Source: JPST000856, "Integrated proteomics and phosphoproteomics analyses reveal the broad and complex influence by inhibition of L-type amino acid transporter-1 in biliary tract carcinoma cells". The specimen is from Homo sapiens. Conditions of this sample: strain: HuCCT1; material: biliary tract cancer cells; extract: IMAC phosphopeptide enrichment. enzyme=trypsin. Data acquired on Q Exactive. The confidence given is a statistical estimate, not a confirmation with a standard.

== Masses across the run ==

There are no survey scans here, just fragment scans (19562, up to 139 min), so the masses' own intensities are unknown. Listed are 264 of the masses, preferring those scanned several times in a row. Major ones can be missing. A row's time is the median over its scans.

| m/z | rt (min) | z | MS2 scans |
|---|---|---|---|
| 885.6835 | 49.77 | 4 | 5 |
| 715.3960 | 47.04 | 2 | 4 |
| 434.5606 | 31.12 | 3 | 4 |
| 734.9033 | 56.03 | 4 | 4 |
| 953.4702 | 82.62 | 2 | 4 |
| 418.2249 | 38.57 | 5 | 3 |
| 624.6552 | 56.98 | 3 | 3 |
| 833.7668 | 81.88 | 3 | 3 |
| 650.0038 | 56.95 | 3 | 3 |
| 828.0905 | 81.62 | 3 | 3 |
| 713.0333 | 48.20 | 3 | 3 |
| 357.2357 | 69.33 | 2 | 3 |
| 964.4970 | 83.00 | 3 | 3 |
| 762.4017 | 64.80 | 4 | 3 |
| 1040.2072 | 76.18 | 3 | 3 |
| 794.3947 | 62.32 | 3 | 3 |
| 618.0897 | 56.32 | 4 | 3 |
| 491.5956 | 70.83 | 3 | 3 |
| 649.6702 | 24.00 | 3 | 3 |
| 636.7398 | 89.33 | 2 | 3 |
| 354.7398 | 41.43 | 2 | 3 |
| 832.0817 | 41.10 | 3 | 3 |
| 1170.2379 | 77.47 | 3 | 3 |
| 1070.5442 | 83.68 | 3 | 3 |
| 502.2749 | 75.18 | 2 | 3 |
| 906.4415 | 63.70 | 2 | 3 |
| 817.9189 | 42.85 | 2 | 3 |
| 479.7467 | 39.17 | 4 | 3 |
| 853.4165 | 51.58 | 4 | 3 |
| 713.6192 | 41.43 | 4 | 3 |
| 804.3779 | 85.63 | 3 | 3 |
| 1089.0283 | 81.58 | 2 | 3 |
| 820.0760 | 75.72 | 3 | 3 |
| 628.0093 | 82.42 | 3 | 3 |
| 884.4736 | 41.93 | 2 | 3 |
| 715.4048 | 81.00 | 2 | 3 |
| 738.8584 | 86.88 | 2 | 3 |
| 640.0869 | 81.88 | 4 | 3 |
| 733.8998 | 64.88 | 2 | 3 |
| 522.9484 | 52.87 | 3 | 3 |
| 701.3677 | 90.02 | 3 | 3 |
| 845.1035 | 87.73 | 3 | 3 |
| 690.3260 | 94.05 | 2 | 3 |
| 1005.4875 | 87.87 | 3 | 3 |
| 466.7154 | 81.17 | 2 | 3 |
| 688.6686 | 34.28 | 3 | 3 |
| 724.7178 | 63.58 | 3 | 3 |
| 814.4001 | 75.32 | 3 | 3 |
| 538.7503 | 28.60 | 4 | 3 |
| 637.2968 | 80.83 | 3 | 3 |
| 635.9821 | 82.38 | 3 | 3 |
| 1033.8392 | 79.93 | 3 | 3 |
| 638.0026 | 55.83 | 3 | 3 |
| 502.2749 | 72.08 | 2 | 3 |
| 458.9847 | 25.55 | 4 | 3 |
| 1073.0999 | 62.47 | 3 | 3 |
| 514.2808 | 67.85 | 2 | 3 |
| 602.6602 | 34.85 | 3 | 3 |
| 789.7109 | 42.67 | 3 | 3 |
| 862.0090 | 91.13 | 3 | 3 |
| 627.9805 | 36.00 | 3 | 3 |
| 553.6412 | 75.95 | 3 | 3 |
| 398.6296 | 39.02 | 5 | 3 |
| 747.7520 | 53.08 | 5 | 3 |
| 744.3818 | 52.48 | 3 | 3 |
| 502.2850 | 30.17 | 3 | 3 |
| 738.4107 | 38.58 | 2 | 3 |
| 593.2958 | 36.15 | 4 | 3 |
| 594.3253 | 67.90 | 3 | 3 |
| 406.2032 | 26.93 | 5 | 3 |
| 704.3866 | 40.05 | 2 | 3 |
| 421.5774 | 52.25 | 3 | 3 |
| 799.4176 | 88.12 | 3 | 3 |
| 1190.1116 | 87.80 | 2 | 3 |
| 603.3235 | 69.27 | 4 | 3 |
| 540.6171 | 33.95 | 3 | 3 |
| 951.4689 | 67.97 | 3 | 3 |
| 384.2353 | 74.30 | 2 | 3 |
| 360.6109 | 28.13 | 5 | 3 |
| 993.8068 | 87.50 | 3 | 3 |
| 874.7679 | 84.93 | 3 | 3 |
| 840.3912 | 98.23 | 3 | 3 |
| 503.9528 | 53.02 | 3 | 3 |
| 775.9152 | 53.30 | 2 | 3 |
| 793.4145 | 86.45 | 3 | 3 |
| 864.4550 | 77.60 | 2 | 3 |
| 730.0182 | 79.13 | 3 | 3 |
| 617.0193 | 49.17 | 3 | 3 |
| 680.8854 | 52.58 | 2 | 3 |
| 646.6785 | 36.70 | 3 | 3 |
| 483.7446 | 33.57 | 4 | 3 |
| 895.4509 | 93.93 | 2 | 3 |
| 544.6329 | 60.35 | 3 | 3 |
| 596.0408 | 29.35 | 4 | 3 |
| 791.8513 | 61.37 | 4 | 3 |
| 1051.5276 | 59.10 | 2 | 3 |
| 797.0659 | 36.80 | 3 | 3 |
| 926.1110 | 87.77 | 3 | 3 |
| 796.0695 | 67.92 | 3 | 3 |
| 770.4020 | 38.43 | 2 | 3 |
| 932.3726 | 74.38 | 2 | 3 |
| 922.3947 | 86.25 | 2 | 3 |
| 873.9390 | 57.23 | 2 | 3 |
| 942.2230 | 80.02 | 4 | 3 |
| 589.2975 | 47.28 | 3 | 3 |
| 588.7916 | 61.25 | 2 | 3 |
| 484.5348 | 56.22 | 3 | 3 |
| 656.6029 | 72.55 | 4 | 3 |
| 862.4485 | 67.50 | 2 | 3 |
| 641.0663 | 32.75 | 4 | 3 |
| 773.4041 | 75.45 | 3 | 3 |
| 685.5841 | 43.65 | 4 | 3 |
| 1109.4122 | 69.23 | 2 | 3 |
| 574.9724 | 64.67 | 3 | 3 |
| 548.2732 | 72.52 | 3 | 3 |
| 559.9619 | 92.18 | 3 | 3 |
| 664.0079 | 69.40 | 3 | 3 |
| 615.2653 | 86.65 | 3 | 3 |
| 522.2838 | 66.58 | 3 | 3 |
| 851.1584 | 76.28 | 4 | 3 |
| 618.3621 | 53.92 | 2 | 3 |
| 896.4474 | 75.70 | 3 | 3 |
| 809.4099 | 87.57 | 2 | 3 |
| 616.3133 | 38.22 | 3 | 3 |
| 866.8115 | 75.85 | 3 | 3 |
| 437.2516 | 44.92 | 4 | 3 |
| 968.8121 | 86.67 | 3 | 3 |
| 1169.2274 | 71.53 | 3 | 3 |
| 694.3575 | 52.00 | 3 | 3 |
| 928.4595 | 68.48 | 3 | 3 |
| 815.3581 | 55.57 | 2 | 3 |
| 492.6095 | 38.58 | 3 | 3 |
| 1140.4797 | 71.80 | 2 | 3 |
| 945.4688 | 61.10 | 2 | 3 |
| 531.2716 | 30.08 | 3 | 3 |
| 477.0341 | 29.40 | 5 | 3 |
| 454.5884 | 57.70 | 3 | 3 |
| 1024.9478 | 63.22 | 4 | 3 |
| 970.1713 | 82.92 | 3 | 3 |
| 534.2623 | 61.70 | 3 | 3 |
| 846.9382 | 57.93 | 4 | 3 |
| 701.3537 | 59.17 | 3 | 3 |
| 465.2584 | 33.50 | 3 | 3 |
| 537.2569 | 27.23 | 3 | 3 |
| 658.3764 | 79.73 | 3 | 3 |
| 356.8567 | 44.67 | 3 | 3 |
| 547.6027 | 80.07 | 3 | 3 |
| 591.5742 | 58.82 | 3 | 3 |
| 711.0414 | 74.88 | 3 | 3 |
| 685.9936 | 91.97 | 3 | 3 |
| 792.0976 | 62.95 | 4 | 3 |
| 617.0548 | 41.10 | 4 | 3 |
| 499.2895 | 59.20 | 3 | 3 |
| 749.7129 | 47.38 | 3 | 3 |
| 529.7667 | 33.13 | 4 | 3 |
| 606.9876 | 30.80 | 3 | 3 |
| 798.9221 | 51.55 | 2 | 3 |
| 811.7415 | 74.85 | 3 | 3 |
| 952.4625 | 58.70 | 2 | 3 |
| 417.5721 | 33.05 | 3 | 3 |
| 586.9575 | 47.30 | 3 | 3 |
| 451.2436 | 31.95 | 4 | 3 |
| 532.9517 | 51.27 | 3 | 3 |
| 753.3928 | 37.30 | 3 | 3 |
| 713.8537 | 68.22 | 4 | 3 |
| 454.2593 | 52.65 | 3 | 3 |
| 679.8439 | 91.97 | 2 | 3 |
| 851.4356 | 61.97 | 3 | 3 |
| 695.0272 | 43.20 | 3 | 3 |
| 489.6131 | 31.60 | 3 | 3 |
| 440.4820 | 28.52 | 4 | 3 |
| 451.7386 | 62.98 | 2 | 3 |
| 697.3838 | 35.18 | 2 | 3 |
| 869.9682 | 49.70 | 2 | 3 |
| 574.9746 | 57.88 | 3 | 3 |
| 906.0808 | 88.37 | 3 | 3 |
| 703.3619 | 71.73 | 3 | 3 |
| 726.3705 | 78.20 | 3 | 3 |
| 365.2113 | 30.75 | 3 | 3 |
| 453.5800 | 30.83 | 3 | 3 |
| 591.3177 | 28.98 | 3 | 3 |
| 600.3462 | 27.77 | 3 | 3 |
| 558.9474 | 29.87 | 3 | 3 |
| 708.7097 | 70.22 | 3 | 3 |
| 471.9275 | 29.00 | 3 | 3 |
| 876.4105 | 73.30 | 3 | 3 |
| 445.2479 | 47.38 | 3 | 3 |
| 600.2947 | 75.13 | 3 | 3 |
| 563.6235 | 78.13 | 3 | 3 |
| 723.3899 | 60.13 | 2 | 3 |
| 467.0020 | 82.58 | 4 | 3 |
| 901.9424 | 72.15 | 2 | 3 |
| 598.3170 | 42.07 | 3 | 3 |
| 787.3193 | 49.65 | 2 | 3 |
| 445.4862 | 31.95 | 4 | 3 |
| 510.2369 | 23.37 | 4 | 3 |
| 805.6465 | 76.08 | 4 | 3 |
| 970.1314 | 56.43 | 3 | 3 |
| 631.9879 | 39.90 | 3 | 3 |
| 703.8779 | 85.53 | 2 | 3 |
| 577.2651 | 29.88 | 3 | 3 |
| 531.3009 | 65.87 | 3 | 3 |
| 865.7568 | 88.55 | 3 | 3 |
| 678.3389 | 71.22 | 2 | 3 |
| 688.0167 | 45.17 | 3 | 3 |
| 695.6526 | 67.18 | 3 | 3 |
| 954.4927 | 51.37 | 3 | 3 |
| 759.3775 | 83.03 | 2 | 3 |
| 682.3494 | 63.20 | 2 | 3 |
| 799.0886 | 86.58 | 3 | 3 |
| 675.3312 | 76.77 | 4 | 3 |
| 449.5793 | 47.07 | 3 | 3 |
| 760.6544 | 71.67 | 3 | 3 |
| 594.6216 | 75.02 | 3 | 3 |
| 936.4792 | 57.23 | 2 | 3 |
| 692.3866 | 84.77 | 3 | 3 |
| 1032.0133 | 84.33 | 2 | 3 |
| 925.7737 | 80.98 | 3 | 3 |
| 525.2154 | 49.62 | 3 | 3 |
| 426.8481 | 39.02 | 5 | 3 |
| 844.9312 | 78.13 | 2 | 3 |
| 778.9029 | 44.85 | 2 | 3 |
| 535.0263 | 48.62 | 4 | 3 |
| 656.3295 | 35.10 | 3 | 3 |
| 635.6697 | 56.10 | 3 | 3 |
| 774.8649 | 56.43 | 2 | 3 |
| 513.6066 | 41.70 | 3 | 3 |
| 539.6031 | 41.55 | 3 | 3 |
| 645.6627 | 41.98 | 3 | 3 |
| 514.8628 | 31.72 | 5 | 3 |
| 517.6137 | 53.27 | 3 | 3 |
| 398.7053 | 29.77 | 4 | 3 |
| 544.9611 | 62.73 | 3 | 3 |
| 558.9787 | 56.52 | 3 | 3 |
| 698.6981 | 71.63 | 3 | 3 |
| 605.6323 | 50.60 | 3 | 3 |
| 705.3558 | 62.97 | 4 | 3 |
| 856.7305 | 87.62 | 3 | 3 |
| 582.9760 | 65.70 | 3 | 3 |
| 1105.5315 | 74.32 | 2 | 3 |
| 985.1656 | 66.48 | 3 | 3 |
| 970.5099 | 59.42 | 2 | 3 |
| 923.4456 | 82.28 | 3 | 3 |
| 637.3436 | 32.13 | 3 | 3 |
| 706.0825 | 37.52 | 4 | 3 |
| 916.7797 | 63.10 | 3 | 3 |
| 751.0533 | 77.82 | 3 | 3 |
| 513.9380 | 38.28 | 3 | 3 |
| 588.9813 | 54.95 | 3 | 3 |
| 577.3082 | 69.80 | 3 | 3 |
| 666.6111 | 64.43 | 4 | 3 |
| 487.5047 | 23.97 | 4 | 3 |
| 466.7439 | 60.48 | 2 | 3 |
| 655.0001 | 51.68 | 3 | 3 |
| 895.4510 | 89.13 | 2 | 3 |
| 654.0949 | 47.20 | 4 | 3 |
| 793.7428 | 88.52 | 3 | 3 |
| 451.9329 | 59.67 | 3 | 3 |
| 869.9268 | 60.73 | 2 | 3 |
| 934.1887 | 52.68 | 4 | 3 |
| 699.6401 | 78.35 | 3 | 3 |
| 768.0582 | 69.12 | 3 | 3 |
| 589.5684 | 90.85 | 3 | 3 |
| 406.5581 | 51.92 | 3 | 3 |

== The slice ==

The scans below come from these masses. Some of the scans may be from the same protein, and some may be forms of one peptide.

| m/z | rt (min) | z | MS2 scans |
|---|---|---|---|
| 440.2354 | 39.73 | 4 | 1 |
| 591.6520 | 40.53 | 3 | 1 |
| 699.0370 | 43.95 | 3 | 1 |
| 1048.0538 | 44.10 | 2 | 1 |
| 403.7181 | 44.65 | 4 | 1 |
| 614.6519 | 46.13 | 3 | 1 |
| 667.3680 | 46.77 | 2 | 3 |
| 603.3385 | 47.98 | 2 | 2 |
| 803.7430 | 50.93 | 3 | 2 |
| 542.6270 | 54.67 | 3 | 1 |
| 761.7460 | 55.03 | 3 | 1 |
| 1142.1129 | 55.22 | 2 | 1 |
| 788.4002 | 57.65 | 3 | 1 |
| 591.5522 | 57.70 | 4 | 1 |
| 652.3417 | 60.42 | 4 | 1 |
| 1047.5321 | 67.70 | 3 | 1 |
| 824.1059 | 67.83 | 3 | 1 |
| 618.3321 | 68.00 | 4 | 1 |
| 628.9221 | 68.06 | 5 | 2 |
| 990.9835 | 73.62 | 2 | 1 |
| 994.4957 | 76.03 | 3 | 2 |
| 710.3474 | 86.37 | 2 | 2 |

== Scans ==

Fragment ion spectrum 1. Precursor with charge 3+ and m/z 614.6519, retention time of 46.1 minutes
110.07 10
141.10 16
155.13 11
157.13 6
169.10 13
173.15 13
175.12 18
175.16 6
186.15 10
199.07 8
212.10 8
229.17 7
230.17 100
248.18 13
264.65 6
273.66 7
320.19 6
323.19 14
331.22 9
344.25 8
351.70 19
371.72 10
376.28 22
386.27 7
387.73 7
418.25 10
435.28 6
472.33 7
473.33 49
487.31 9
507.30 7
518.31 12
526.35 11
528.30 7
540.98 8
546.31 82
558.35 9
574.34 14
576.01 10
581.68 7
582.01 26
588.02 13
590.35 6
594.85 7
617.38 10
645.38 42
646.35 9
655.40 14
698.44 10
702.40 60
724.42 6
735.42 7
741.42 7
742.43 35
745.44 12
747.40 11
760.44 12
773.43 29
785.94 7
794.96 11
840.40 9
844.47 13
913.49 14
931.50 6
Putative peptide: [+229.1629]-TSQVGAASAPAK[+229.1629]ES[+79.9663] (98%)
Interpreted peaks: 230.17 = cleaved tag | 546.31 = b3 | 702.40 = b5 | 645.38 = b4 | 742.43 = y5-H3PO4 | 773.43 = b6 | 323.19 = y4-H3PO4++ | 913.49 = b8-H2O | 574.34 = y3-H3PO4 | 655.40 = int PAK[+229.1629]E | 844.47 = b7 | 745.44 = a6 | 518.31 = a3 | 526.35 = int PAK[+229.1629] | 371.72 = y5-H3PO4++ | 418.25 = b2 | 617.38 = a4 | 840.40 = y5 | 558.35 = int AK[+229.1629]E | 331.22 = b1 | 528.30 = b3-H2O | 931.50 = b8

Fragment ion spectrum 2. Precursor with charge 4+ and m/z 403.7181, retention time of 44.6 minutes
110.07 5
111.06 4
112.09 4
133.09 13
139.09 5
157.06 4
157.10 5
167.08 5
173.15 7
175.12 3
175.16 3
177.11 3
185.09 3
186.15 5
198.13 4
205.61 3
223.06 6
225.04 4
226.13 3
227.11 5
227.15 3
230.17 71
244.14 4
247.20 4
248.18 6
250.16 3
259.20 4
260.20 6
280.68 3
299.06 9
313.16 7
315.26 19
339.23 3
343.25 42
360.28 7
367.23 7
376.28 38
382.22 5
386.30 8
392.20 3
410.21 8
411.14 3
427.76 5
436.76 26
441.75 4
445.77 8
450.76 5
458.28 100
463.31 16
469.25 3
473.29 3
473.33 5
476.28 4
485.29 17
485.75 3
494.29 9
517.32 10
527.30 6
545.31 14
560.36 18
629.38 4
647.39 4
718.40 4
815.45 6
Putative peptide: [+229.1629]-LDSPS[+79.9663]RSPSK[+229.1629] (50%); alternatively [+229.1629]-LDSPSRS[+79.9663]PSK[+229.1629] (50%)
Localization is not certain.
Interpreted peaks for the leading candidate: 458.28 = b2 | 230.17 = cleaved tag | 343.25 = b1 | 376.28 = y1 | 436.76 = y6-H3PO4++ | 315.26 = a1 | 560.36 = y3 | 485.29 = y7-H3PO4++ | 463.31 = y2 | 545.31 = b3 | 517.32 = a3 | 527.30 = b3-H2O | 167.08 = int SP-H2O | 157.10 = int SP-CO | 244.14 = int RS | 647.39 = y4 | 112.09 = R-NH3 immonium | 629.38 = y4-H2O | 226.13 = int RS-H2O | 280.68 = y3++ | 185.09 = int SP | 411.14 = int S[+79.9663]RS | 485.75 = y6++

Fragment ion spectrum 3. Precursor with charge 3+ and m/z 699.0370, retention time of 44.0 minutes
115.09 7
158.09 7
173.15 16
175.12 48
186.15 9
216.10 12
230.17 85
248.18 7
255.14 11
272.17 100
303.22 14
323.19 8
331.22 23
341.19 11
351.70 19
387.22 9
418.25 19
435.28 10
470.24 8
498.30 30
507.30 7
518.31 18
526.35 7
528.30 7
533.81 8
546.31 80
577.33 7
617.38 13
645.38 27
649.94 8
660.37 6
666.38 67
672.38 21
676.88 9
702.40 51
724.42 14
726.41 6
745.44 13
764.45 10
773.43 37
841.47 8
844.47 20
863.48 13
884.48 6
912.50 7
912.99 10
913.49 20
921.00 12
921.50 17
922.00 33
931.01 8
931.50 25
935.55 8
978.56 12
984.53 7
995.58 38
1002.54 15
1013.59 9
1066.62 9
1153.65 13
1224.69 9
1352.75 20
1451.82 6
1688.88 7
Against scan 1, this peptide measures about 253.16 Da heavier. The peaks in common include scan 1's b1, b2, b3, b4, b5, b6, b7 and b8.
Putative peptide: [+229.1629]-TSQVGAASAPAK[+229.1629]ES[+79.9663]PR (99%)
Interpreted peaks: 272.17 = y2 | 230.17 = cleaved tag | 546.31 = b3 | 666.38 = precursor-H3PO4+++ | 702.40 = b5 | 175.12 = y1 | 995.58 = y7-H3PO4 | 773.43 = b6 | 498.30 = y7-H3PO4++ | 645.38 = b4 | 931.50 = b8 | 331.22 = b1 | 844.47 = b7 | 1352.75 = y12-H3PO4 | 913.49 = b8-H2O | 418.25 = b2 | 518.31 = a3 | 1002.54 = b9 | 303.22 = a1 | 745.44 = a6 | 1153.65 = y9-H3PO4 | 863.48 = b14-H3PO4++ | 617.38 = a4 | 216.10 = int SQ | 341.19 = y3-H3PO4 | 255.14 = y2-NH3 | 764.45 = b12++ | 1224.69 = y10-H3PO4 | 1066.62 = y8-H3PO4 | 676.88 = y12-H3PO4++ | 470.24 = y4-H3PO4 | 533.81 = y8-H3PO4++ | 526.35 = int PAK[+229.1629] | 158.09 = y1-NH3 | 984.53 = b9-H2O | 577.33 = y9-H3PO4++ | 528.30 = b3-H2O | 1451.82 = y13-H3PO4 | 726.41 = y13-H3PO4++

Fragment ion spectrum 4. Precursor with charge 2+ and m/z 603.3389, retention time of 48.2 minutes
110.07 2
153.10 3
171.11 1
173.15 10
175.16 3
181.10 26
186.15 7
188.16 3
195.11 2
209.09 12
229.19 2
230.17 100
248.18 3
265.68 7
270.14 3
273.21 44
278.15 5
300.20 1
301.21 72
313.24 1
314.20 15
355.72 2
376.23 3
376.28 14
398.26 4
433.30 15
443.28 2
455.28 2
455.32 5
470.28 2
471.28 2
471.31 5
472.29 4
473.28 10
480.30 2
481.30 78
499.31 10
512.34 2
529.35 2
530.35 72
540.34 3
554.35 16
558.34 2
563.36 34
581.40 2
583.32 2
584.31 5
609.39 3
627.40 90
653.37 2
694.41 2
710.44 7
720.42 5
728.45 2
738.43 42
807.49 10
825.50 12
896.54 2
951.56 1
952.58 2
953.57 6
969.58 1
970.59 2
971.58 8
Putative peptide: [+229.1629]-APT[+79.9663]PPGK[+229.1629] (99%)
Interpreted peaks: 230.17 = cleaved tag | 627.40 = y4 | 481.30 = b3-H3PO4 | 530.35 = y3 | 301.21 = b1 | 273.21 = a1 | 554.35 = precursor-H3PO4++ | 433.30 = y2 | 314.20 = y4++ | 376.28 = y1 | 807.49 = y6-H3PO4 | 710.44 = y5-H3PO4 | 398.26 = b2 | 609.39 = y4-H2O | 355.72 = y5-H3PO4++ | 512.34 = y3-H2O | 195.11 = int PP

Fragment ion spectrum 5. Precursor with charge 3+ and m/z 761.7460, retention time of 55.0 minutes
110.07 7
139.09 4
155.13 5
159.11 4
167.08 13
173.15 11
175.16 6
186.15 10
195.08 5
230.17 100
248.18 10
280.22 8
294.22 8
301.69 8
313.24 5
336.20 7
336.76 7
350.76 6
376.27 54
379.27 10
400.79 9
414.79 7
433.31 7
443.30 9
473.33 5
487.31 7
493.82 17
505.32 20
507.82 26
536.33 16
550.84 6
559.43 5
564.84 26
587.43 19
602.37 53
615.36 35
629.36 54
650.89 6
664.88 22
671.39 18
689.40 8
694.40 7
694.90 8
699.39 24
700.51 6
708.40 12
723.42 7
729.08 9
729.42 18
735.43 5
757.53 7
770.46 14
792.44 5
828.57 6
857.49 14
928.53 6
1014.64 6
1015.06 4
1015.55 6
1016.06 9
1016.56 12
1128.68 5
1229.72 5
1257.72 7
Putative peptide: [+229.1629]-K[+229.1629]LGAGEGGEASVS[+79.9663]PEK[+229.1629] (98%)
Interpreted peaks: 230.17 = cleaved tag | 629.36 = b9++ | 376.27 = y1 | 602.37 = y3 | 564.84 = b8++ | 507.82 = b6++ | 699.39 = b11-H2O++ | 664.88 = b10++ | 505.32 = y2 | 587.43 = b1 | 671.39 = y4-H3PO4 | 729.42 = precursor-H3PO4+++ isotope | 536.33 = b7++ | 770.46 = y5-H3PO4 | 857.49 = y6-H3PO4 | 708.40 = b11++ | 379.27 = b3++ | 443.30 = b5++ | 729.08 = precursor-H3PO4+++ | 301.69 = y3++ | 294.22 = b1++ | 487.31 = y2-H2O | 1257.72 = b9 | 414.79 = b4++ | 336.20 = y4-H3PO4++ | 757.53 = b3 | 928.53 = y7-H3PO4 | 828.57 = b4 | 1014.64 = b6 | 350.76 = b2++ | 700.51 = b2 | 792.44 = b13-H3PO4++ | 1128.68 = b8 | 1229.72 = a9 | 559.43 = a1

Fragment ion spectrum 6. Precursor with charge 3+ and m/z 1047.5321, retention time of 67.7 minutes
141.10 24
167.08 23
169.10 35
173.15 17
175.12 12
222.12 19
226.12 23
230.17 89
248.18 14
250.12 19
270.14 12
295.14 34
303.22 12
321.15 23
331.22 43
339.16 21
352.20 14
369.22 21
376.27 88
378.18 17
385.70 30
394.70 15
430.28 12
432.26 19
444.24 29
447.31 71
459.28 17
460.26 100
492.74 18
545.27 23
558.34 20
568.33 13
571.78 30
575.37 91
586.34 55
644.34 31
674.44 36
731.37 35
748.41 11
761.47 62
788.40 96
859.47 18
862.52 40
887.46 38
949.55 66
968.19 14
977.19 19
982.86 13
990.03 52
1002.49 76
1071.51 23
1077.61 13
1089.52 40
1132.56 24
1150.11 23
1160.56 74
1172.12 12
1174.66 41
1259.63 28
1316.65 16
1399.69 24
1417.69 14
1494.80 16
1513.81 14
Putative peptide: [+229.1629]-TQ[+0.9840]PSSGVDSAVGT[+79.9663]LPATSPQSTSVQAK[+229.1629] (90%)
Interpreted peaks: 460.26 = b2 | 788.40 = b6 | 575.37 = y3 | 230.17 = cleaved tag | 376.27 = y1 | 1002.49 = b8 | 1160.56 = b10 | 447.31 = y2 | 949.55 = y7 | 761.47 = y5 | 331.22 = b1 | 1174.66 = y9 | 862.52 = y6 | 1089.52 = b9 | 887.46 = b7 | 674.44 = y4 | 169.10 = int PA | 731.37 = b5 | 644.34 = b4 | 1259.63 = b11 | 1132.56 = a10 | 141.10 = int PA-CO | 1399.69 = b13-H3PO4 | 1071.51 = b9-H2O | 226.12 = int PQ | 558.34 = y3-NH3 | 432.26 = a2 | 859.47 = a7 | 1316.65 = b12 | 1513.81 = y13-NH3 | 1077.61 = y8 | 430.28 = y2-NH3 | 303.22 = a1 | 270.14 = int PAT

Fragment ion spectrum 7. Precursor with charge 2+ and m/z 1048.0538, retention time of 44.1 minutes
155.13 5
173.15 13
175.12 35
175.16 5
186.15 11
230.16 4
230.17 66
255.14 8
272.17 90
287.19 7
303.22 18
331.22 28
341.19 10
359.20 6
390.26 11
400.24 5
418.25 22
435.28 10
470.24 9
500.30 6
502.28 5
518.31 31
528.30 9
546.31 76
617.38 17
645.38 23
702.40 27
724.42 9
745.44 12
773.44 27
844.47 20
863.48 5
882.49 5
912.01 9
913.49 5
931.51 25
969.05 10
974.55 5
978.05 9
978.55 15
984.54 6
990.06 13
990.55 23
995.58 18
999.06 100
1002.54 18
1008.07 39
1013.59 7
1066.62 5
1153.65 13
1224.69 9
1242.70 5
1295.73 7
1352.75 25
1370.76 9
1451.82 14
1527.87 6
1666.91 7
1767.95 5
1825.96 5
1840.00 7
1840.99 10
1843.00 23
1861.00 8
Same neutral mass as scan 3, at another charge and at about the same time. Recurring here: that scan's b4, b5, b6, b7, b8, b9, y1 and y2.
Putative peptide: [+229.1629]-TSQVGAASAPAK[+229.1629]ES[+79.9663]PR (99%)
Interpreted peaks: 999.06 = precursor-H3PO4++ | 272.17 = y2 | 546.31 = b3 | 230.17 = cleaved tag | 175.12 = y1 | 518.31 = a3 | 331.22 = b1 | 773.44 = b6 | 702.40 = b5 | 1352.75 = y12-H3PO4 | 931.51 = b8 | 645.38 = b4 | 418.25 = b2 | 844.47 = b7 | 1002.54 = b9 | 995.58 = y7-H3PO4 | 303.22 = a1 | 617.38 = a4 | 1451.82 = y13-H3PO4 | 1153.65 = y9-H3PO4 | 745.44 = a6 | 390.26 = a2 | 341.19 = y3-H3PO4 | 470.24 = y4-H3PO4 | 528.30 = b3-H2O | 1224.69 = y10-H3PO4 | 912.01 = b15-H3PO4++ | 255.14 = y2-NH3 | 1295.73 = y11-H3PO4 | 1666.91 = y15-H3PO4 | 984.54 = b9-H2O | 1066.62 = y8-H3PO4 | 400.24 = b2-H2O | 913.49 = b8-H2O | 974.55 = a9 | 863.48 = b14-H3PO4++

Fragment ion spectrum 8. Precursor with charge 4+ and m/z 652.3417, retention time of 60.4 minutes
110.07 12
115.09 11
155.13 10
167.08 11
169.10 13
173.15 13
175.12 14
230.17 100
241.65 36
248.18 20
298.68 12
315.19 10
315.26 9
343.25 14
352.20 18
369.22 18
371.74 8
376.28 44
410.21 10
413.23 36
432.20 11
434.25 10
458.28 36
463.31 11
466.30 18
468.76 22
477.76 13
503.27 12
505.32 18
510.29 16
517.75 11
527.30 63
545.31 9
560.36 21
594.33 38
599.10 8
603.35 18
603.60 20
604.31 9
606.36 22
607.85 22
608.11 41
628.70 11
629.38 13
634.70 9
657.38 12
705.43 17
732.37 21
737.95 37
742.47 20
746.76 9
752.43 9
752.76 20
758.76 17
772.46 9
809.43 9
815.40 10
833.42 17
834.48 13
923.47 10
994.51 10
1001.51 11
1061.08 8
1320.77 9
Putative peptide: [+229.1629]-LDSPS[+79.9663]RS[+79.9663]PSK[+229.1629]VEVTEK[+229.1629] (50%); alternatively [+229.1629]-LDS[+79.9663]PSRS[+79.9663]PSK[+229.1629]VEVTEK[+229.1629] (45%)
Localization is not certain.
Interpreted peaks for the leading candidate: 230.17 = cleaved tag | 527.30 = b3-H2O | 376.28 = y1 | 737.95 = y9++ | 458.28 = b2 | 606.36 = y3 | 505.32 = y2 | 705.43 = y4 | 343.25 = b1 | 834.48 = y5 | 517.75 = b7-H3PO4++ | 434.25 = b6-H3PO4++ | 315.26 = a1 | 772.46 = y10-H3PO4++ | 545.31 = b3

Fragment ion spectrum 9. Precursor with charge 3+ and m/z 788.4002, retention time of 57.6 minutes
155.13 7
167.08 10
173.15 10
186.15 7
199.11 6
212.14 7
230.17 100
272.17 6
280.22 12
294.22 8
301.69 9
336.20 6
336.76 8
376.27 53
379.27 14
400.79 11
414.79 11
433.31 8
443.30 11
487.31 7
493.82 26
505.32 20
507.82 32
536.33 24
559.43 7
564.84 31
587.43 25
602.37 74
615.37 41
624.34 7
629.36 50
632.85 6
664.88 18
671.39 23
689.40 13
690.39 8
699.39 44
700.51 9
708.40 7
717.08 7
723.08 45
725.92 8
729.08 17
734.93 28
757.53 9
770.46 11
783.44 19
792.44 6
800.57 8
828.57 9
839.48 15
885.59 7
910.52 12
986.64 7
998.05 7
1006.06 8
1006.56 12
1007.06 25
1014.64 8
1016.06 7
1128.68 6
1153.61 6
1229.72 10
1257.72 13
Relative to scan 5, the neutral mass is about 79.96 Da heavier. The peaks in common include scan 5's b8++, b9, b9++, b10++, y1, y2, y3 and y3++.
Putative peptide: [+229.1629]-K[+229.1629]LGAGEGGEAS[+79.9663]VS[+79.9663]PEK[+229.1629] (99%)
Interpreted peaks: 230.17 = cleaved tag | 602.37 = y3 | 376.27 = y1 | 629.36 = b9++ | 699.39 = b11-H3PO4++ | 507.82 = b6++ | 564.84 = b8++ | 587.43 = b1 | 536.33 = b7++ | 671.39 = y4-H3PO4 | 505.32 = y2 | 664.88 = b10++ | 379.27 = b3++ | 1257.72 = b9 | 414.79 = b4++ | 770.46 = y5-H3PO4 | 443.30 = b5++ | 1229.72 = a9 | 828.57 = b4 | 700.51 = b2 | 757.53 = b3 | 301.69 = y3++ | 294.22 = b1++ | 1014.64 = b6 | 800.57 = a4 | 559.43 = a1 | 885.59 = b5 | 986.64 = a6 | 487.31 = y2-H2O | 1128.68 = b8 | 336.20 = y4-H3PO4++

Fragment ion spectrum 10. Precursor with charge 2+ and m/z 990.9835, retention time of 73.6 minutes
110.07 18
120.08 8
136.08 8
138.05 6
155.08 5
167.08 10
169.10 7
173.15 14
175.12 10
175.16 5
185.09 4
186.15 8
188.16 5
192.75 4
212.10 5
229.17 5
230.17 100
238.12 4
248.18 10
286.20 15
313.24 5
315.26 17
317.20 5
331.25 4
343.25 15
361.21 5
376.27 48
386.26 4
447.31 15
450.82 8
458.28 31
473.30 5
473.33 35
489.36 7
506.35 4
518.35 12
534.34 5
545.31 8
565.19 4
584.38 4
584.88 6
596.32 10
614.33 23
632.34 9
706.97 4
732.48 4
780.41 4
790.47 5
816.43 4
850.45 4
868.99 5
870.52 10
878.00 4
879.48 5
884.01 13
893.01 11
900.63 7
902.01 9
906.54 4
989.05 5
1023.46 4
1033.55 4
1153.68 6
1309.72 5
Putative peptide: [+229.1629]-LDSSPSVS[+79.9663]S[+79.9663]TLAAK[+229.1629] (45%); alternatively [+229.1629]-LDSS[+79.9663]PS[+79.9663]VSSTLAAK[+229.1629] (30%)
Localization is not certain.
Interpreted peaks for the leading candidate: 230.17 = cleaved tag | 376.27 = y1 | 458.28 = b2 | 614.33 = b4-H2O | 315.26 = a1 | 343.25 = b1 | 447.31 = y2 | 518.35 = y3 | 632.34 = b4 | 545.31 = b3 | 732.48 = y5 | 816.43 = b6

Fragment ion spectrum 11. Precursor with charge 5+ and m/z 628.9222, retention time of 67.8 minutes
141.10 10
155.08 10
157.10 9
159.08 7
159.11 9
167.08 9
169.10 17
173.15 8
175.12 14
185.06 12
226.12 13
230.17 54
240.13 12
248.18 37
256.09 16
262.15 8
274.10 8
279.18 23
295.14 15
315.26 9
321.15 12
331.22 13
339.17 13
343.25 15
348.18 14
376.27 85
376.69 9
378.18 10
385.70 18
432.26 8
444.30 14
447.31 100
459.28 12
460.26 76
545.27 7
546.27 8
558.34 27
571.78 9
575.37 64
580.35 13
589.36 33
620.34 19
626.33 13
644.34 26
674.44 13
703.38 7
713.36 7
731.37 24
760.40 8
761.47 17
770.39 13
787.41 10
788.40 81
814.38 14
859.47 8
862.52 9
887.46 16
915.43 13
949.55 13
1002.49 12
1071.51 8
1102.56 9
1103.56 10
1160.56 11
Same neutral mass as scan 6, in a different charge state and at about the same time. A modification may sit on another residue here, which would move the fragments between the two sites. The peaks in common include scan 6's b8, y1, y2, y3, y4, y5, y6 and y7.
Putative peptide: [+229.1629]-TQ[+0.9840]PSSGVDS[+79.9663]AVGTLPATSPQSTSVQAK[+229.1629] (90%)
Interpreted peaks: 447.31 = y2 | 376.27 = y1 | 788.40 = b6 | 460.26 = b2 | 575.37 = y3 | 230.17 = cleaved tag | 558.34 = y3-NH3 | 644.34 = b4 | 731.37 = b5 | 761.47 = y5 | 169.10 = int PA | 887.46 = b7 | 674.44 = y4 | 226.12 = int PQ | 626.33 = b4-H2O | 770.39 = b6-H2O | 949.55 = y7 | 331.22 = b1 | 1002.49 = b8 | 141.10 = int PA-CO | 157.10 = int GV | 862.52 = y6 | 432.26 = a2 | 1071.51 = b9-H3PO4 | 859.47 = a7 | 760.40 = a6 | 703.38 = a5 | 159.08 = int GT | 713.36 = b5-H2O

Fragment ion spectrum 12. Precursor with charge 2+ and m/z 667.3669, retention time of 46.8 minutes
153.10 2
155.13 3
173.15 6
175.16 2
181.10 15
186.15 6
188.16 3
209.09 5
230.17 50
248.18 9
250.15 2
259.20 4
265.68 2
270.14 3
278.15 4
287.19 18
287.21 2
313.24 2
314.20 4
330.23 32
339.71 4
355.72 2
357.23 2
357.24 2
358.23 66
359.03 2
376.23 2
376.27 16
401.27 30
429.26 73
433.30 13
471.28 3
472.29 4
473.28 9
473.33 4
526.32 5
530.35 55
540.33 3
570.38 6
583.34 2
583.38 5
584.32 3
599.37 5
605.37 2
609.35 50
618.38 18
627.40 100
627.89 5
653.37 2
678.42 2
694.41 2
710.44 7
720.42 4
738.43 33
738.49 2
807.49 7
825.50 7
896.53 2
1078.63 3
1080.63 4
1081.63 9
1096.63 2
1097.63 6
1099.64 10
Compared with scan 4, the neutral mass is about 128.06 Da heavier. The peaks in common include that scan's y1, y2, y3, y4 and y4++. Shifted by that mass: that scan's b1 to 429.26 (b3 here), b2 to 526.32 (b4 here).
Putative peptide: [+229.1629]-GAAPT[+79.9663]PPGK[+229.1629] (99%)
Interpreted peaks: 627.40 = y4 | 429.26 = b3 | 358.23 = b2 | 530.35 = y3 | 230.17 = cleaved tag | 609.35 = b5-H3PO4 | 330.23 = a2 | 401.27 = a3 | 618.38 = precursor-H3PO4++ | 287.19 = b1 | 376.27 = y1 | 433.30 = y2 | 807.49 = y6-H3PO4 | 710.44 = y5-H3PO4 | 526.32 = b4 | 259.20 = a1 | 314.20 = y4++ | 355.72 = y5-H3PO4++

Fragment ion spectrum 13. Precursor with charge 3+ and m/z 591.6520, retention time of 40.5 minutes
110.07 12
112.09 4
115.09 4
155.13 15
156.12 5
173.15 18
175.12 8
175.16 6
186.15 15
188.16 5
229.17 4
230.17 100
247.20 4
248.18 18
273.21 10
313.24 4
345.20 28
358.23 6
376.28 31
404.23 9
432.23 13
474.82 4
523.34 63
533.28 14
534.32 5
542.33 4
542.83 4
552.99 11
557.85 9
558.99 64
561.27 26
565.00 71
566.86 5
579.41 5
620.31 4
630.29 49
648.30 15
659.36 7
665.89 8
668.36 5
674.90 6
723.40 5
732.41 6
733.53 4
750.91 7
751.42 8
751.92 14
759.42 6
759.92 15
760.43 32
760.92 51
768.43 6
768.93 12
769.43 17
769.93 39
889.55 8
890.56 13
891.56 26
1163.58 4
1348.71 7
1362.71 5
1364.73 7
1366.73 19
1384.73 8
Putative peptide: [+229.1629]-DSES[+79.9663]PSQK[+229.1629]K[+229.1629] (98%)
Interpreted peaks: 230.17 = cleaved tag | 558.99 = precursor-H3PO4+++ | 523.34 = y5++ | 630.29 = b4-H3PO4 | 376.28 = y1 | 345.20 = b1 | 561.27 = b3 | 533.28 = a3 | 432.23 = b2 | 404.23 = a2 | 557.85 = y6-H3PO4++ | 665.89 = y8-H3PO4++ | 474.82 = y4++ | 733.53 = y2

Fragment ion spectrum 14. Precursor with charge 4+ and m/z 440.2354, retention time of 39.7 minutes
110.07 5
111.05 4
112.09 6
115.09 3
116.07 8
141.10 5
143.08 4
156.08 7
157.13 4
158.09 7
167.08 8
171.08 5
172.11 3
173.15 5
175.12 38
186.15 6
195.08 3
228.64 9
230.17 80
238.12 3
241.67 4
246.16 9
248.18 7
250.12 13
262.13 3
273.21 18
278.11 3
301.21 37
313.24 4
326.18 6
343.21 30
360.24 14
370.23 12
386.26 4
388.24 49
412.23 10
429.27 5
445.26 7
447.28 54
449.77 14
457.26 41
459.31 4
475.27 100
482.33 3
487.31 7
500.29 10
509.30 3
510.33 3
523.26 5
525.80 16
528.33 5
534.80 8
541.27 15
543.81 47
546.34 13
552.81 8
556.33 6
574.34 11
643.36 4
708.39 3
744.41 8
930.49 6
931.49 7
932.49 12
Putative peptide: [+229.1629]-ASSVSTK[+229.1629]ES[+79.9663]PAR (98%)
Interpreted peaks: 475.27 = b3 | 230.17 = cleaved tag | 447.28 = a3 | 388.24 = b2 | 543.81 = y8-H3PO4++ | 457.26 = b3-H2O | 175.12 = y1 | 301.21 = b1 | 343.21 = y3 | 273.21 = a1 | 541.27 = y5-H3PO4 | 449.77 = y6-H3PO4++ | 360.24 = a2 | 546.34 = a4 | 370.23 = b2-H2O | 574.34 = b4 | 500.29 = y7-H3PO4++ | 412.23 = y4-H3PO4 | 246.16 = y2 | 744.41 = b6-H2O | 487.31 = int K[+229.1629]E | 158.09 = y1-NH3 | 112.09 = R-NH3 immonium | 326.18 = y3-NH3 | 556.33 = b4-H2O | 459.31 = int TK[+229.1629] | 643.36 = b5-H2O | 172.11 = y3++

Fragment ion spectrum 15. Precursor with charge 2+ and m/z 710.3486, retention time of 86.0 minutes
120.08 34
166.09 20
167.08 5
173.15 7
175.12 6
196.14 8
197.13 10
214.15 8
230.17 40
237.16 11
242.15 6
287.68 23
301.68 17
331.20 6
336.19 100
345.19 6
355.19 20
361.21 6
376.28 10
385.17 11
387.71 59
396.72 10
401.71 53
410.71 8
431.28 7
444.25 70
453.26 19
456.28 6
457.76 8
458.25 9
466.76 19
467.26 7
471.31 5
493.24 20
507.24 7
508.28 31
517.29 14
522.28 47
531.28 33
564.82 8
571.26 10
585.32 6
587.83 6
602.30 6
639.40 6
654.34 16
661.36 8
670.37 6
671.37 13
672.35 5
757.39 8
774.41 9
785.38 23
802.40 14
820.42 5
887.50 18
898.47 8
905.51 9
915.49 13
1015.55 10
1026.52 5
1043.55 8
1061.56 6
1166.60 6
Putative peptide: [+229.1629]-SRES[+79.9663]MIQLF (99%)
Interpreted peaks: 336.19 = b4-H3PO4++ | 401.71 = b5-H3PO4++ | 522.28 = b7-H3PO4++ | 230.17 = cleaved tag | 120.08 = F immonium | 166.09 = y1 | 802.40 = b5-H3PO4 | 671.37 = b4-H3PO4 | 915.49 = b6-H3PO4 | 385.17 = b4++ | 571.26 = b7++ | 458.25 = b6-H3PO4++ | 1043.55 = b7-H3PO4 | 661.36 = precursor-H3PO4++ | 507.24 = b6++ | 585.32 = b3-NH3 | 456.28 = b2-NH3

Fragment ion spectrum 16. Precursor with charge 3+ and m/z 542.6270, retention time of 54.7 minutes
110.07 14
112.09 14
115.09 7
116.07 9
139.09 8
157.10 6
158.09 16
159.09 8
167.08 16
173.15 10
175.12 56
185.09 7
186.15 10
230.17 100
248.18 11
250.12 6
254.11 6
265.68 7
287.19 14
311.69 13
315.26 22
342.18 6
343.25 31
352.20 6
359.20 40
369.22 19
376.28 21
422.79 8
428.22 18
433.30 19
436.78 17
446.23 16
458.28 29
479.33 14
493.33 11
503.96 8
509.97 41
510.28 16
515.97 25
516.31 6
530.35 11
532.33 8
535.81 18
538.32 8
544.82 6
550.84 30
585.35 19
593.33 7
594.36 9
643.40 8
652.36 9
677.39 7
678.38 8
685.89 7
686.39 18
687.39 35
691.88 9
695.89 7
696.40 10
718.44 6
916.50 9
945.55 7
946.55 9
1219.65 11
Putative peptide: [+229.1629]-IDGK[+229.1629]LDS[+79.9663]PSR (99%)
Interpreted peaks: 230.17 = cleaved tag | 175.12 = y1 | 509.97 = precursor-H3PO4+++ | 359.20 = y3 | 343.25 = b1 | 550.84 = b6++ | 458.28 = b2 | 315.26 = a1 | 585.35 = b7-H3PO4++ | 535.81 = y8-H3PO4++ | 428.22 = y4-H3PO4 | 436.78 = b4++ | 158.09 = y1-NH3 | 112.09 = R-NH3 immonium | 493.33 = b5++ | 643.40 = int DGK[+229.1629]L | 593.33 = y9-H3PO4++ | 677.39 = b9-H3PO4++ | 342.18 = y3-NH3

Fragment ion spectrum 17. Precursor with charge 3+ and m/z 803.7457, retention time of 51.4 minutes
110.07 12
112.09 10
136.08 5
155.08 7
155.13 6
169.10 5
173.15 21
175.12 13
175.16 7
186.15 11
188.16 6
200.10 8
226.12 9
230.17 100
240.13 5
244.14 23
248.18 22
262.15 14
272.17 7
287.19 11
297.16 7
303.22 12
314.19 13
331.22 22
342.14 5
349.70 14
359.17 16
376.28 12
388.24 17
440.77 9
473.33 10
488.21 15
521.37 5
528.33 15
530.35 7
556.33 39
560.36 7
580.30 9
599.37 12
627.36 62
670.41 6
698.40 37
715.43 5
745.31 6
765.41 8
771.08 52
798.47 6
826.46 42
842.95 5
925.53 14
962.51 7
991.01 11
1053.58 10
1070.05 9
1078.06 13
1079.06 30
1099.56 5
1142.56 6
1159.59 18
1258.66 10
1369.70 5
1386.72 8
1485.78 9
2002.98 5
Putative peptide: [+229.1629]-TGPAAAQVQVGK[+229.1629]QEEDS[+79.9663]R (99%)
Interpreted peaks: 230.17 = cleaved tag | 627.36 = b5 | 771.08 = precursor-H3PO4+++ | 826.46 = b7 | 556.33 = b4 | 698.40 = b6 | 244.14 = y2-H3PO4 | 331.22 = b1 | 1159.59 = y8-H3PO4 | 388.24 = b2 | 359.17 = y3-H3PO4 | 528.33 = a4 | 488.21 = y4-H3PO4 | 925.53 = b8 | 175.12 = y1 | 303.22 = a1 | 599.37 = a5 | 991.01 = y17-H3PO4++ | 1258.66 = y9-H3PO4 | 112.09 = R-NH3 immonium | 1053.58 = b9 | 226.12 = int GPA | 580.30 = y8-H3PO4++ | 1485.78 = y11-H3PO4 | 200.10 = int AQ | 1386.72 = y10-H3PO4 | 155.08 = int GP | 962.51 = y16-H3PO4++ | 297.16 = int GPAA | 798.47 = a7 | 670.41 = a6 | 745.31 = y6-H3PO4 | 169.10 = int PA | 240.13 = int PAA | 842.95 = y13-H3PO4++

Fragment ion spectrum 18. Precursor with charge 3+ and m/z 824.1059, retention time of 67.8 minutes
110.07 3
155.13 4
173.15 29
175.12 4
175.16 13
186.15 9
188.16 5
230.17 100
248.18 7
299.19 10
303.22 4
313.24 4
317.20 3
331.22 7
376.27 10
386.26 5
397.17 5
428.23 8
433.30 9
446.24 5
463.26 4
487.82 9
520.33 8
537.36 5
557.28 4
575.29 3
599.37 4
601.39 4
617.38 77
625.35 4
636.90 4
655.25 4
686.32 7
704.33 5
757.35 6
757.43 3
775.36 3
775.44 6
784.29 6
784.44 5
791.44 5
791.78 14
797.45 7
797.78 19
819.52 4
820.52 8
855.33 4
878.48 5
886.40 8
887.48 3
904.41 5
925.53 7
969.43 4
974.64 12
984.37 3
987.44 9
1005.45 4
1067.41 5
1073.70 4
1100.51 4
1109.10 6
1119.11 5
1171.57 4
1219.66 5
Putative peptide: [+229.1629]-S[+79.9663]EEEAETLAQVK[+229.1629]PSGK[+229.1629] (99%)
Interpreted peaks: 230.17 = cleaved tag | 617.38 = y4 | 791.78 = precursor-H3PO4+++ isotope | 974.64 = y5 | 376.27 = y1 | 433.30 = y2 | 487.82 = y5++ | 987.44 = b7-H3PO4 | 886.40 = b6-H3PO4 | 428.23 = b2-H3PO4 | 520.33 = y3 | 686.32 = b4-H3PO4 | 784.29 = b4 | 757.35 = b5-H3PO4 | 791.44 = precursor-H3PO4+++ | 397.17 = b1 | 537.36 = y6++ | 1067.41 = b7-H2O | 878.48 = b12-H3PO4++ | 1171.57 = b9-H3PO4 | 601.39 = y7++ | 636.90 = y8++ | 1073.70 = y6 | 855.33 = b5 | 599.37 = y4-H2O | 557.28 = b3-H3PO4 | 655.25 = b3 | 984.37 = b6

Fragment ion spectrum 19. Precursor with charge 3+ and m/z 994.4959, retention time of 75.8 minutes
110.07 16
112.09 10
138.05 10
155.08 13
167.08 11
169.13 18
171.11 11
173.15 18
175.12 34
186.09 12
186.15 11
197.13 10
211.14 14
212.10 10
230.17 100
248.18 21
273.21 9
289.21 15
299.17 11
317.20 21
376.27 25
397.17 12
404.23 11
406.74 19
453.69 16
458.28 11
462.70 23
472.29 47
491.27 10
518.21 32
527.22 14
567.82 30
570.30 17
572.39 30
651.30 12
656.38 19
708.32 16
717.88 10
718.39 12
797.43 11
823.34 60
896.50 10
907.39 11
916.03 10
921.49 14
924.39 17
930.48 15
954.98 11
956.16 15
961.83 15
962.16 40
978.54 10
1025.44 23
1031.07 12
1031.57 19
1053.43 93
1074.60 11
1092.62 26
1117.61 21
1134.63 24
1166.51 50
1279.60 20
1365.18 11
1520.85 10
Putative peptide: [+229.1629]-SSSC[+57.0215]GDTELLGQATLPVGS[+79.9663]PSRPLSR (95%)
Interpreted peaks: 230.17 = cleaved tag | 1053.43 = b8 | 823.34 = b6 | 1166.51 = b9 | 472.29 = y4 | 962.16 = precursor-H3PO4+++ isotope | 175.12 = y1 | 567.82 = y11-H3PO4++ | 1134.63 = y11-H3PO4 | 1025.44 = a8 | 317.20 = b1 | 1279.60 = b10 | 406.74 = y7++ | 1031.57 = y20-H3PO4++ isotope | 924.39 = b7 | 708.32 = b5 | 961.83 = precursor-H3PO4+++ | 289.21 = a1 | 651.30 = b4 | 1031.07 = y20-H3PO4++ | 404.23 = b2 | 299.17 = int LGQ | 112.09 = R-NH3 immonium | 916.03 = y18-H3PO4++ | 491.27 = b3

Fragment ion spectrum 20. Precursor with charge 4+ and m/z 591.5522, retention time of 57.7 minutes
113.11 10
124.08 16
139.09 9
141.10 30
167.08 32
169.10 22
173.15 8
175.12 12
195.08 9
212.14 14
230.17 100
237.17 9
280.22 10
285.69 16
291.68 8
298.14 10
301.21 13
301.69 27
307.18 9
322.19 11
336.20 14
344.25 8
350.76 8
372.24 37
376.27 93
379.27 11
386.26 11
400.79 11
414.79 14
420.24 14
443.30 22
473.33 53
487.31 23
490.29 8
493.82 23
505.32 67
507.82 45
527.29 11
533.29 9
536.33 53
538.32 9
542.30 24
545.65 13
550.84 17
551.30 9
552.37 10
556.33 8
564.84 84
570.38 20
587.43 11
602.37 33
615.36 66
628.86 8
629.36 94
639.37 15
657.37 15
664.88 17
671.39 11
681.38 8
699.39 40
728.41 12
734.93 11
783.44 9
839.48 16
Same neutral mass as scan 9, at another charge and at about the same time. The peaks in common include that scan's b7++, b8++, b9++, b10++, y1, y2, y3 and y3++.
Putative peptide: [+229.1629]-K[+229.1629]LGAGEGGEAS[+79.9663]VS[+79.9663]PEK[+229.1629] (99%)
Interpreted peaks: 230.17 = cleaved tag | 629.36 = b9++ | 376.27 = y1 | 564.84 = b8++ | 505.32 = y2 | 536.33 = b7++ | 507.82 = b6++ | 699.39 = b11-H3PO4++ | 602.37 = y3 | 301.69 = y3++ | 487.31 = y2-H2O | 443.30 = b5++ | 664.88 = b10++ | 336.20 = y4-H3PO4++ | 414.79 = b4++ | 587.43 = b1 | 671.39 = y4-H3PO4 | 379.27 = b3++ | 556.33 = b8-NH3++ | 350.76 = b2++

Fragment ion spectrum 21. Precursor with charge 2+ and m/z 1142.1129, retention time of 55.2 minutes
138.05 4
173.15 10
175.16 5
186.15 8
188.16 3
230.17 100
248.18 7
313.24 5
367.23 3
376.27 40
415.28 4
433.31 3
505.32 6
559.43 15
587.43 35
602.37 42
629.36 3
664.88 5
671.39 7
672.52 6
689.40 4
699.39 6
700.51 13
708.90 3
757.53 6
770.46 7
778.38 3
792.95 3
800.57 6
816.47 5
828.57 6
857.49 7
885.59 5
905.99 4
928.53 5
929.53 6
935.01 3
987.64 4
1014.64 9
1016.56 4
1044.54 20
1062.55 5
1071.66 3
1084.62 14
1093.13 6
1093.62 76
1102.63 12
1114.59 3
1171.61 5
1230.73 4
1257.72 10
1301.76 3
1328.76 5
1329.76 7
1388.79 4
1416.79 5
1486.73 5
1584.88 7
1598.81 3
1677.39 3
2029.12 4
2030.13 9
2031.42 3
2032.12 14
The same neutral mass as scan 5, in a different charge state and at about the same time. A modification may sit on another residue here, which would move the fragments between the two sites. The peaks in common include that scan's b4, b6, b9, b9++, b10++, y1, y2 and y3.
Putative peptide: [+229.1629]-K[+229.1629]LGAGEGGEAS[+79.9663]VSPEK[+229.1629] (85%); alternatively [+229.1629]-K[+229.1629]LGAGEGGEASVS[+79.9663]PEK[+229.1629] (10%)
Localization is not certain.
Interpreted peaks for the leading candidate: 230.17 = cleaved tag | 602.37 = y3 | 376.27 = y1 | 587.43 = b1 | 559.43 = a1 | 700.51 = b2 | 1257.72 = b9 | 1014.64 = b6 | 671.39 = y4-H2O | 1329.76 = b10 isotope | 857.49 = y6-H3PO4 | 770.46 = y5-H2O | 505.32 = y2 | 1093.13 = precursor-H3PO4++ | 699.39 = b11-H3PO4++ | 672.52 = a2 | 800.57 = a4 | 929.53 = y7-H3PO4 isotope | 828.57 = b4 | 757.53 = b3 | 1328.76 = b10 | 1171.61 = y10-H3PO4 | 664.88 = b10++ | 928.53 = y7-H3PO4 | 885.59 = b5 | 689.40 = y4 | 1598.81 = y15-H3PO4 | 1071.66 = b7 | 1114.59 = y9-H3PO4 | 629.36 = b9++

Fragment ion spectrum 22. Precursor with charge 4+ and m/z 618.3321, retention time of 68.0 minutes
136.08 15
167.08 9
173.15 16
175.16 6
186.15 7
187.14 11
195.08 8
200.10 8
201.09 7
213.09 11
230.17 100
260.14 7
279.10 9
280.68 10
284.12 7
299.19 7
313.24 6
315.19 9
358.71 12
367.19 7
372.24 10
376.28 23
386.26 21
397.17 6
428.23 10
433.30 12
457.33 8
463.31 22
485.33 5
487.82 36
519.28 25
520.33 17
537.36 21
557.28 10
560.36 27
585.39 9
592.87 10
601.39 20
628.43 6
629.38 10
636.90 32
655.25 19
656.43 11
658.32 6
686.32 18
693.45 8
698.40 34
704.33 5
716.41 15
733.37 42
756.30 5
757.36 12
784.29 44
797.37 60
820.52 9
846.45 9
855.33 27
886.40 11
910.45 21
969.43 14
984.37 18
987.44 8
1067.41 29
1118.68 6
The same neutral mass as scan 18, at another charge and at about the same time. Shared peaks include that scan's b6, y1, y2, y3, y5++, y6++, y7++ and y8++.
Putative peptide: [+229.1629]-S[+79.9663]EEEAETLAQVK[+229.1629]PSGK[+229.1629] (99%)
Interpreted peaks: 230.17 = cleaved tag | 784.29 = b4 | 487.82 = y5++ | 636.90 = y8++ | 1067.41 = b7-H2O | 855.33 = b5 | 376.28 = y1 | 537.36 = y6++ | 601.39 = y7++ | 655.25 = b3 | 686.32 = b4-H3PO4 | 984.37 = b6 | 520.33 = y3 | 757.36 = b5-H3PO4 | 433.30 = y2 | 656.43 = int AQVK[+229.1629] | 886.40 = b6-H3PO4 | 428.23 = b2-H3PO4 | 592.87 = y7-NH3++ | 557.28 = b3-H3PO4 | 585.39 = int QVK[+229.1629] | 693.45 = y9++ | 987.44 = b7-H3PO4 | 397.17 = b1 | 756.30 = a4

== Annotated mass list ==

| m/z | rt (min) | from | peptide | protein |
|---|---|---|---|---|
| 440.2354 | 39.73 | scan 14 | [+229.1629]-ASSVSTK[+229.1629]ES[+79.9663]PAR | TCOF1 |
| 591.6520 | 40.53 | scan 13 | [+229.1629]-DSES[+79.9663]PSQK[+229.1629]K[+229.1629] | TCOF1 |
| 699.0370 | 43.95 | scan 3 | [+229.1629]-TSQVGAASAPAK[+229.1629]ES[+79.9663]PR | TCOF1 |
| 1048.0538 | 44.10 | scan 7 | [+229.1629]-TSQVGAASAPAK[+229.1629]ES[+79.9663]PR | TCOF1 |
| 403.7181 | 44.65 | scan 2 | [+229.1629]-LDSPS[+79.9663]RSPSK[+229.1629] (site uncertain) | C2CD2L |
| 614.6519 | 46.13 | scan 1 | [+229.1629]-TSQVGAASAPAK[+229.1629]ES[+79.9663] | TCOF1 |
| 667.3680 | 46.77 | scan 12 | [+229.1629]-GAAPT[+79.9663]PPGK[+229.1629] | TCOF1 |
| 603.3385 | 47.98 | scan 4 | [+229.1629]-APT[+79.9663]PPGK[+229.1629] | TCOF1 (or a close relative) |
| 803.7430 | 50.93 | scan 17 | [+229.1629]-TGPAAAQVQVGK[+229.1629]QEEDS[+79.9663]R | TCOF1 |
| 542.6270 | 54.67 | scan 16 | [+229.1629]-IDGK[+229.1629]LDS[+79.9663]PSR | C2CD2L |
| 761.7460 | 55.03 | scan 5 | [+229.1629]-K[+229.1629]LGAGEGGEASVS[+79.9663]PEK[+229.1629] | TCOF1 |
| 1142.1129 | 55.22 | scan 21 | [+229.1629]-K[+229.1629]LGAGEGGEAS[+79.9663]VSPEK[+229.1629] (site uncertain) | TCOF1 |
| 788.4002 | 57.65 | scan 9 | [+229.1629]-K[+229.1629]LGAGEGGEAS[+79.9663]VS[+79.9663]PEK[+229.1629] | TCOF1 |
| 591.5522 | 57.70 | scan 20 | [+229.1629]-K[+229.1629]LGAGEGGEAS[+79.9663]VS[+79.9663]PEK[+229.1629] | TCOF1 |
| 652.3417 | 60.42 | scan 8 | [+229.1629]-LDSPS[+79.9663]RS[+79.9663]PSK[+229.1629]VEVTEK[+229.1629] (site uncertain) | C2CD2L |
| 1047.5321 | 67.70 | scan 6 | [+229.1629]-TQ[+0.9840]PSSGVDSAVGT[+79.9663]LPATSPQSTSVQAK[+229.1629] | TCOF1 |
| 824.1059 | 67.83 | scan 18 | [+229.1629]-S[+79.9663]EEEAETLAQVK[+229.1629]PSGK[+229.1629] | TCOF1 |
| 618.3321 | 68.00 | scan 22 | [+229.1629]-S[+79.9663]EEEAETLAQVK[+229.1629]PSGK[+229.1629] | TCOF1 |
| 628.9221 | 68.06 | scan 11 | [+229.1629]-TQ[+0.9840]PSSGVDS[+79.9663]AVGTLPATSPQSTSVQAK[+229.1629] | TCOF1 |
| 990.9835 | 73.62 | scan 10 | [+229.1629]-LDSSPSVS[+79.9663]S[+79.9663]TLAAK[+229.1629] (only a guess) | TCOF1, if the peptide is right |
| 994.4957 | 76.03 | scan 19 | [+229.1629]-SSSC[+57.0215]GDTELLGQATLPVGS[+79.9663]PSRPLSR | C2CD2L |
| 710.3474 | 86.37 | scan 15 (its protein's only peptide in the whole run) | [+229.1629]-SRES[+79.9663]MIQLF | ADSS2 (or a close relative) (rests on one peptide) |

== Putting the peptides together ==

- Scans 1, 3, 4, 5, 6, 7, 9, 11, 12, 13, 14, 17, 18, 20, 21 and 22: 10 peptides of Treacle protein (TCOF1, Q13428). These scans cover residues 225-236, 368-383, 459-476, 877-892, 910-918, 1094-1120, 1366-1381 and 1468-1476 of its 1488 residues. 1 of the peptides could also come from a close relative. Scan 10 may belong here too.
- Scans 2, 8, 16 and 19: 4 peptides of Phospholipid transfer protein C2CD2L (C2CD2L, O14523). These scans cover residues 356-381 and 458-477 of its 706 residues.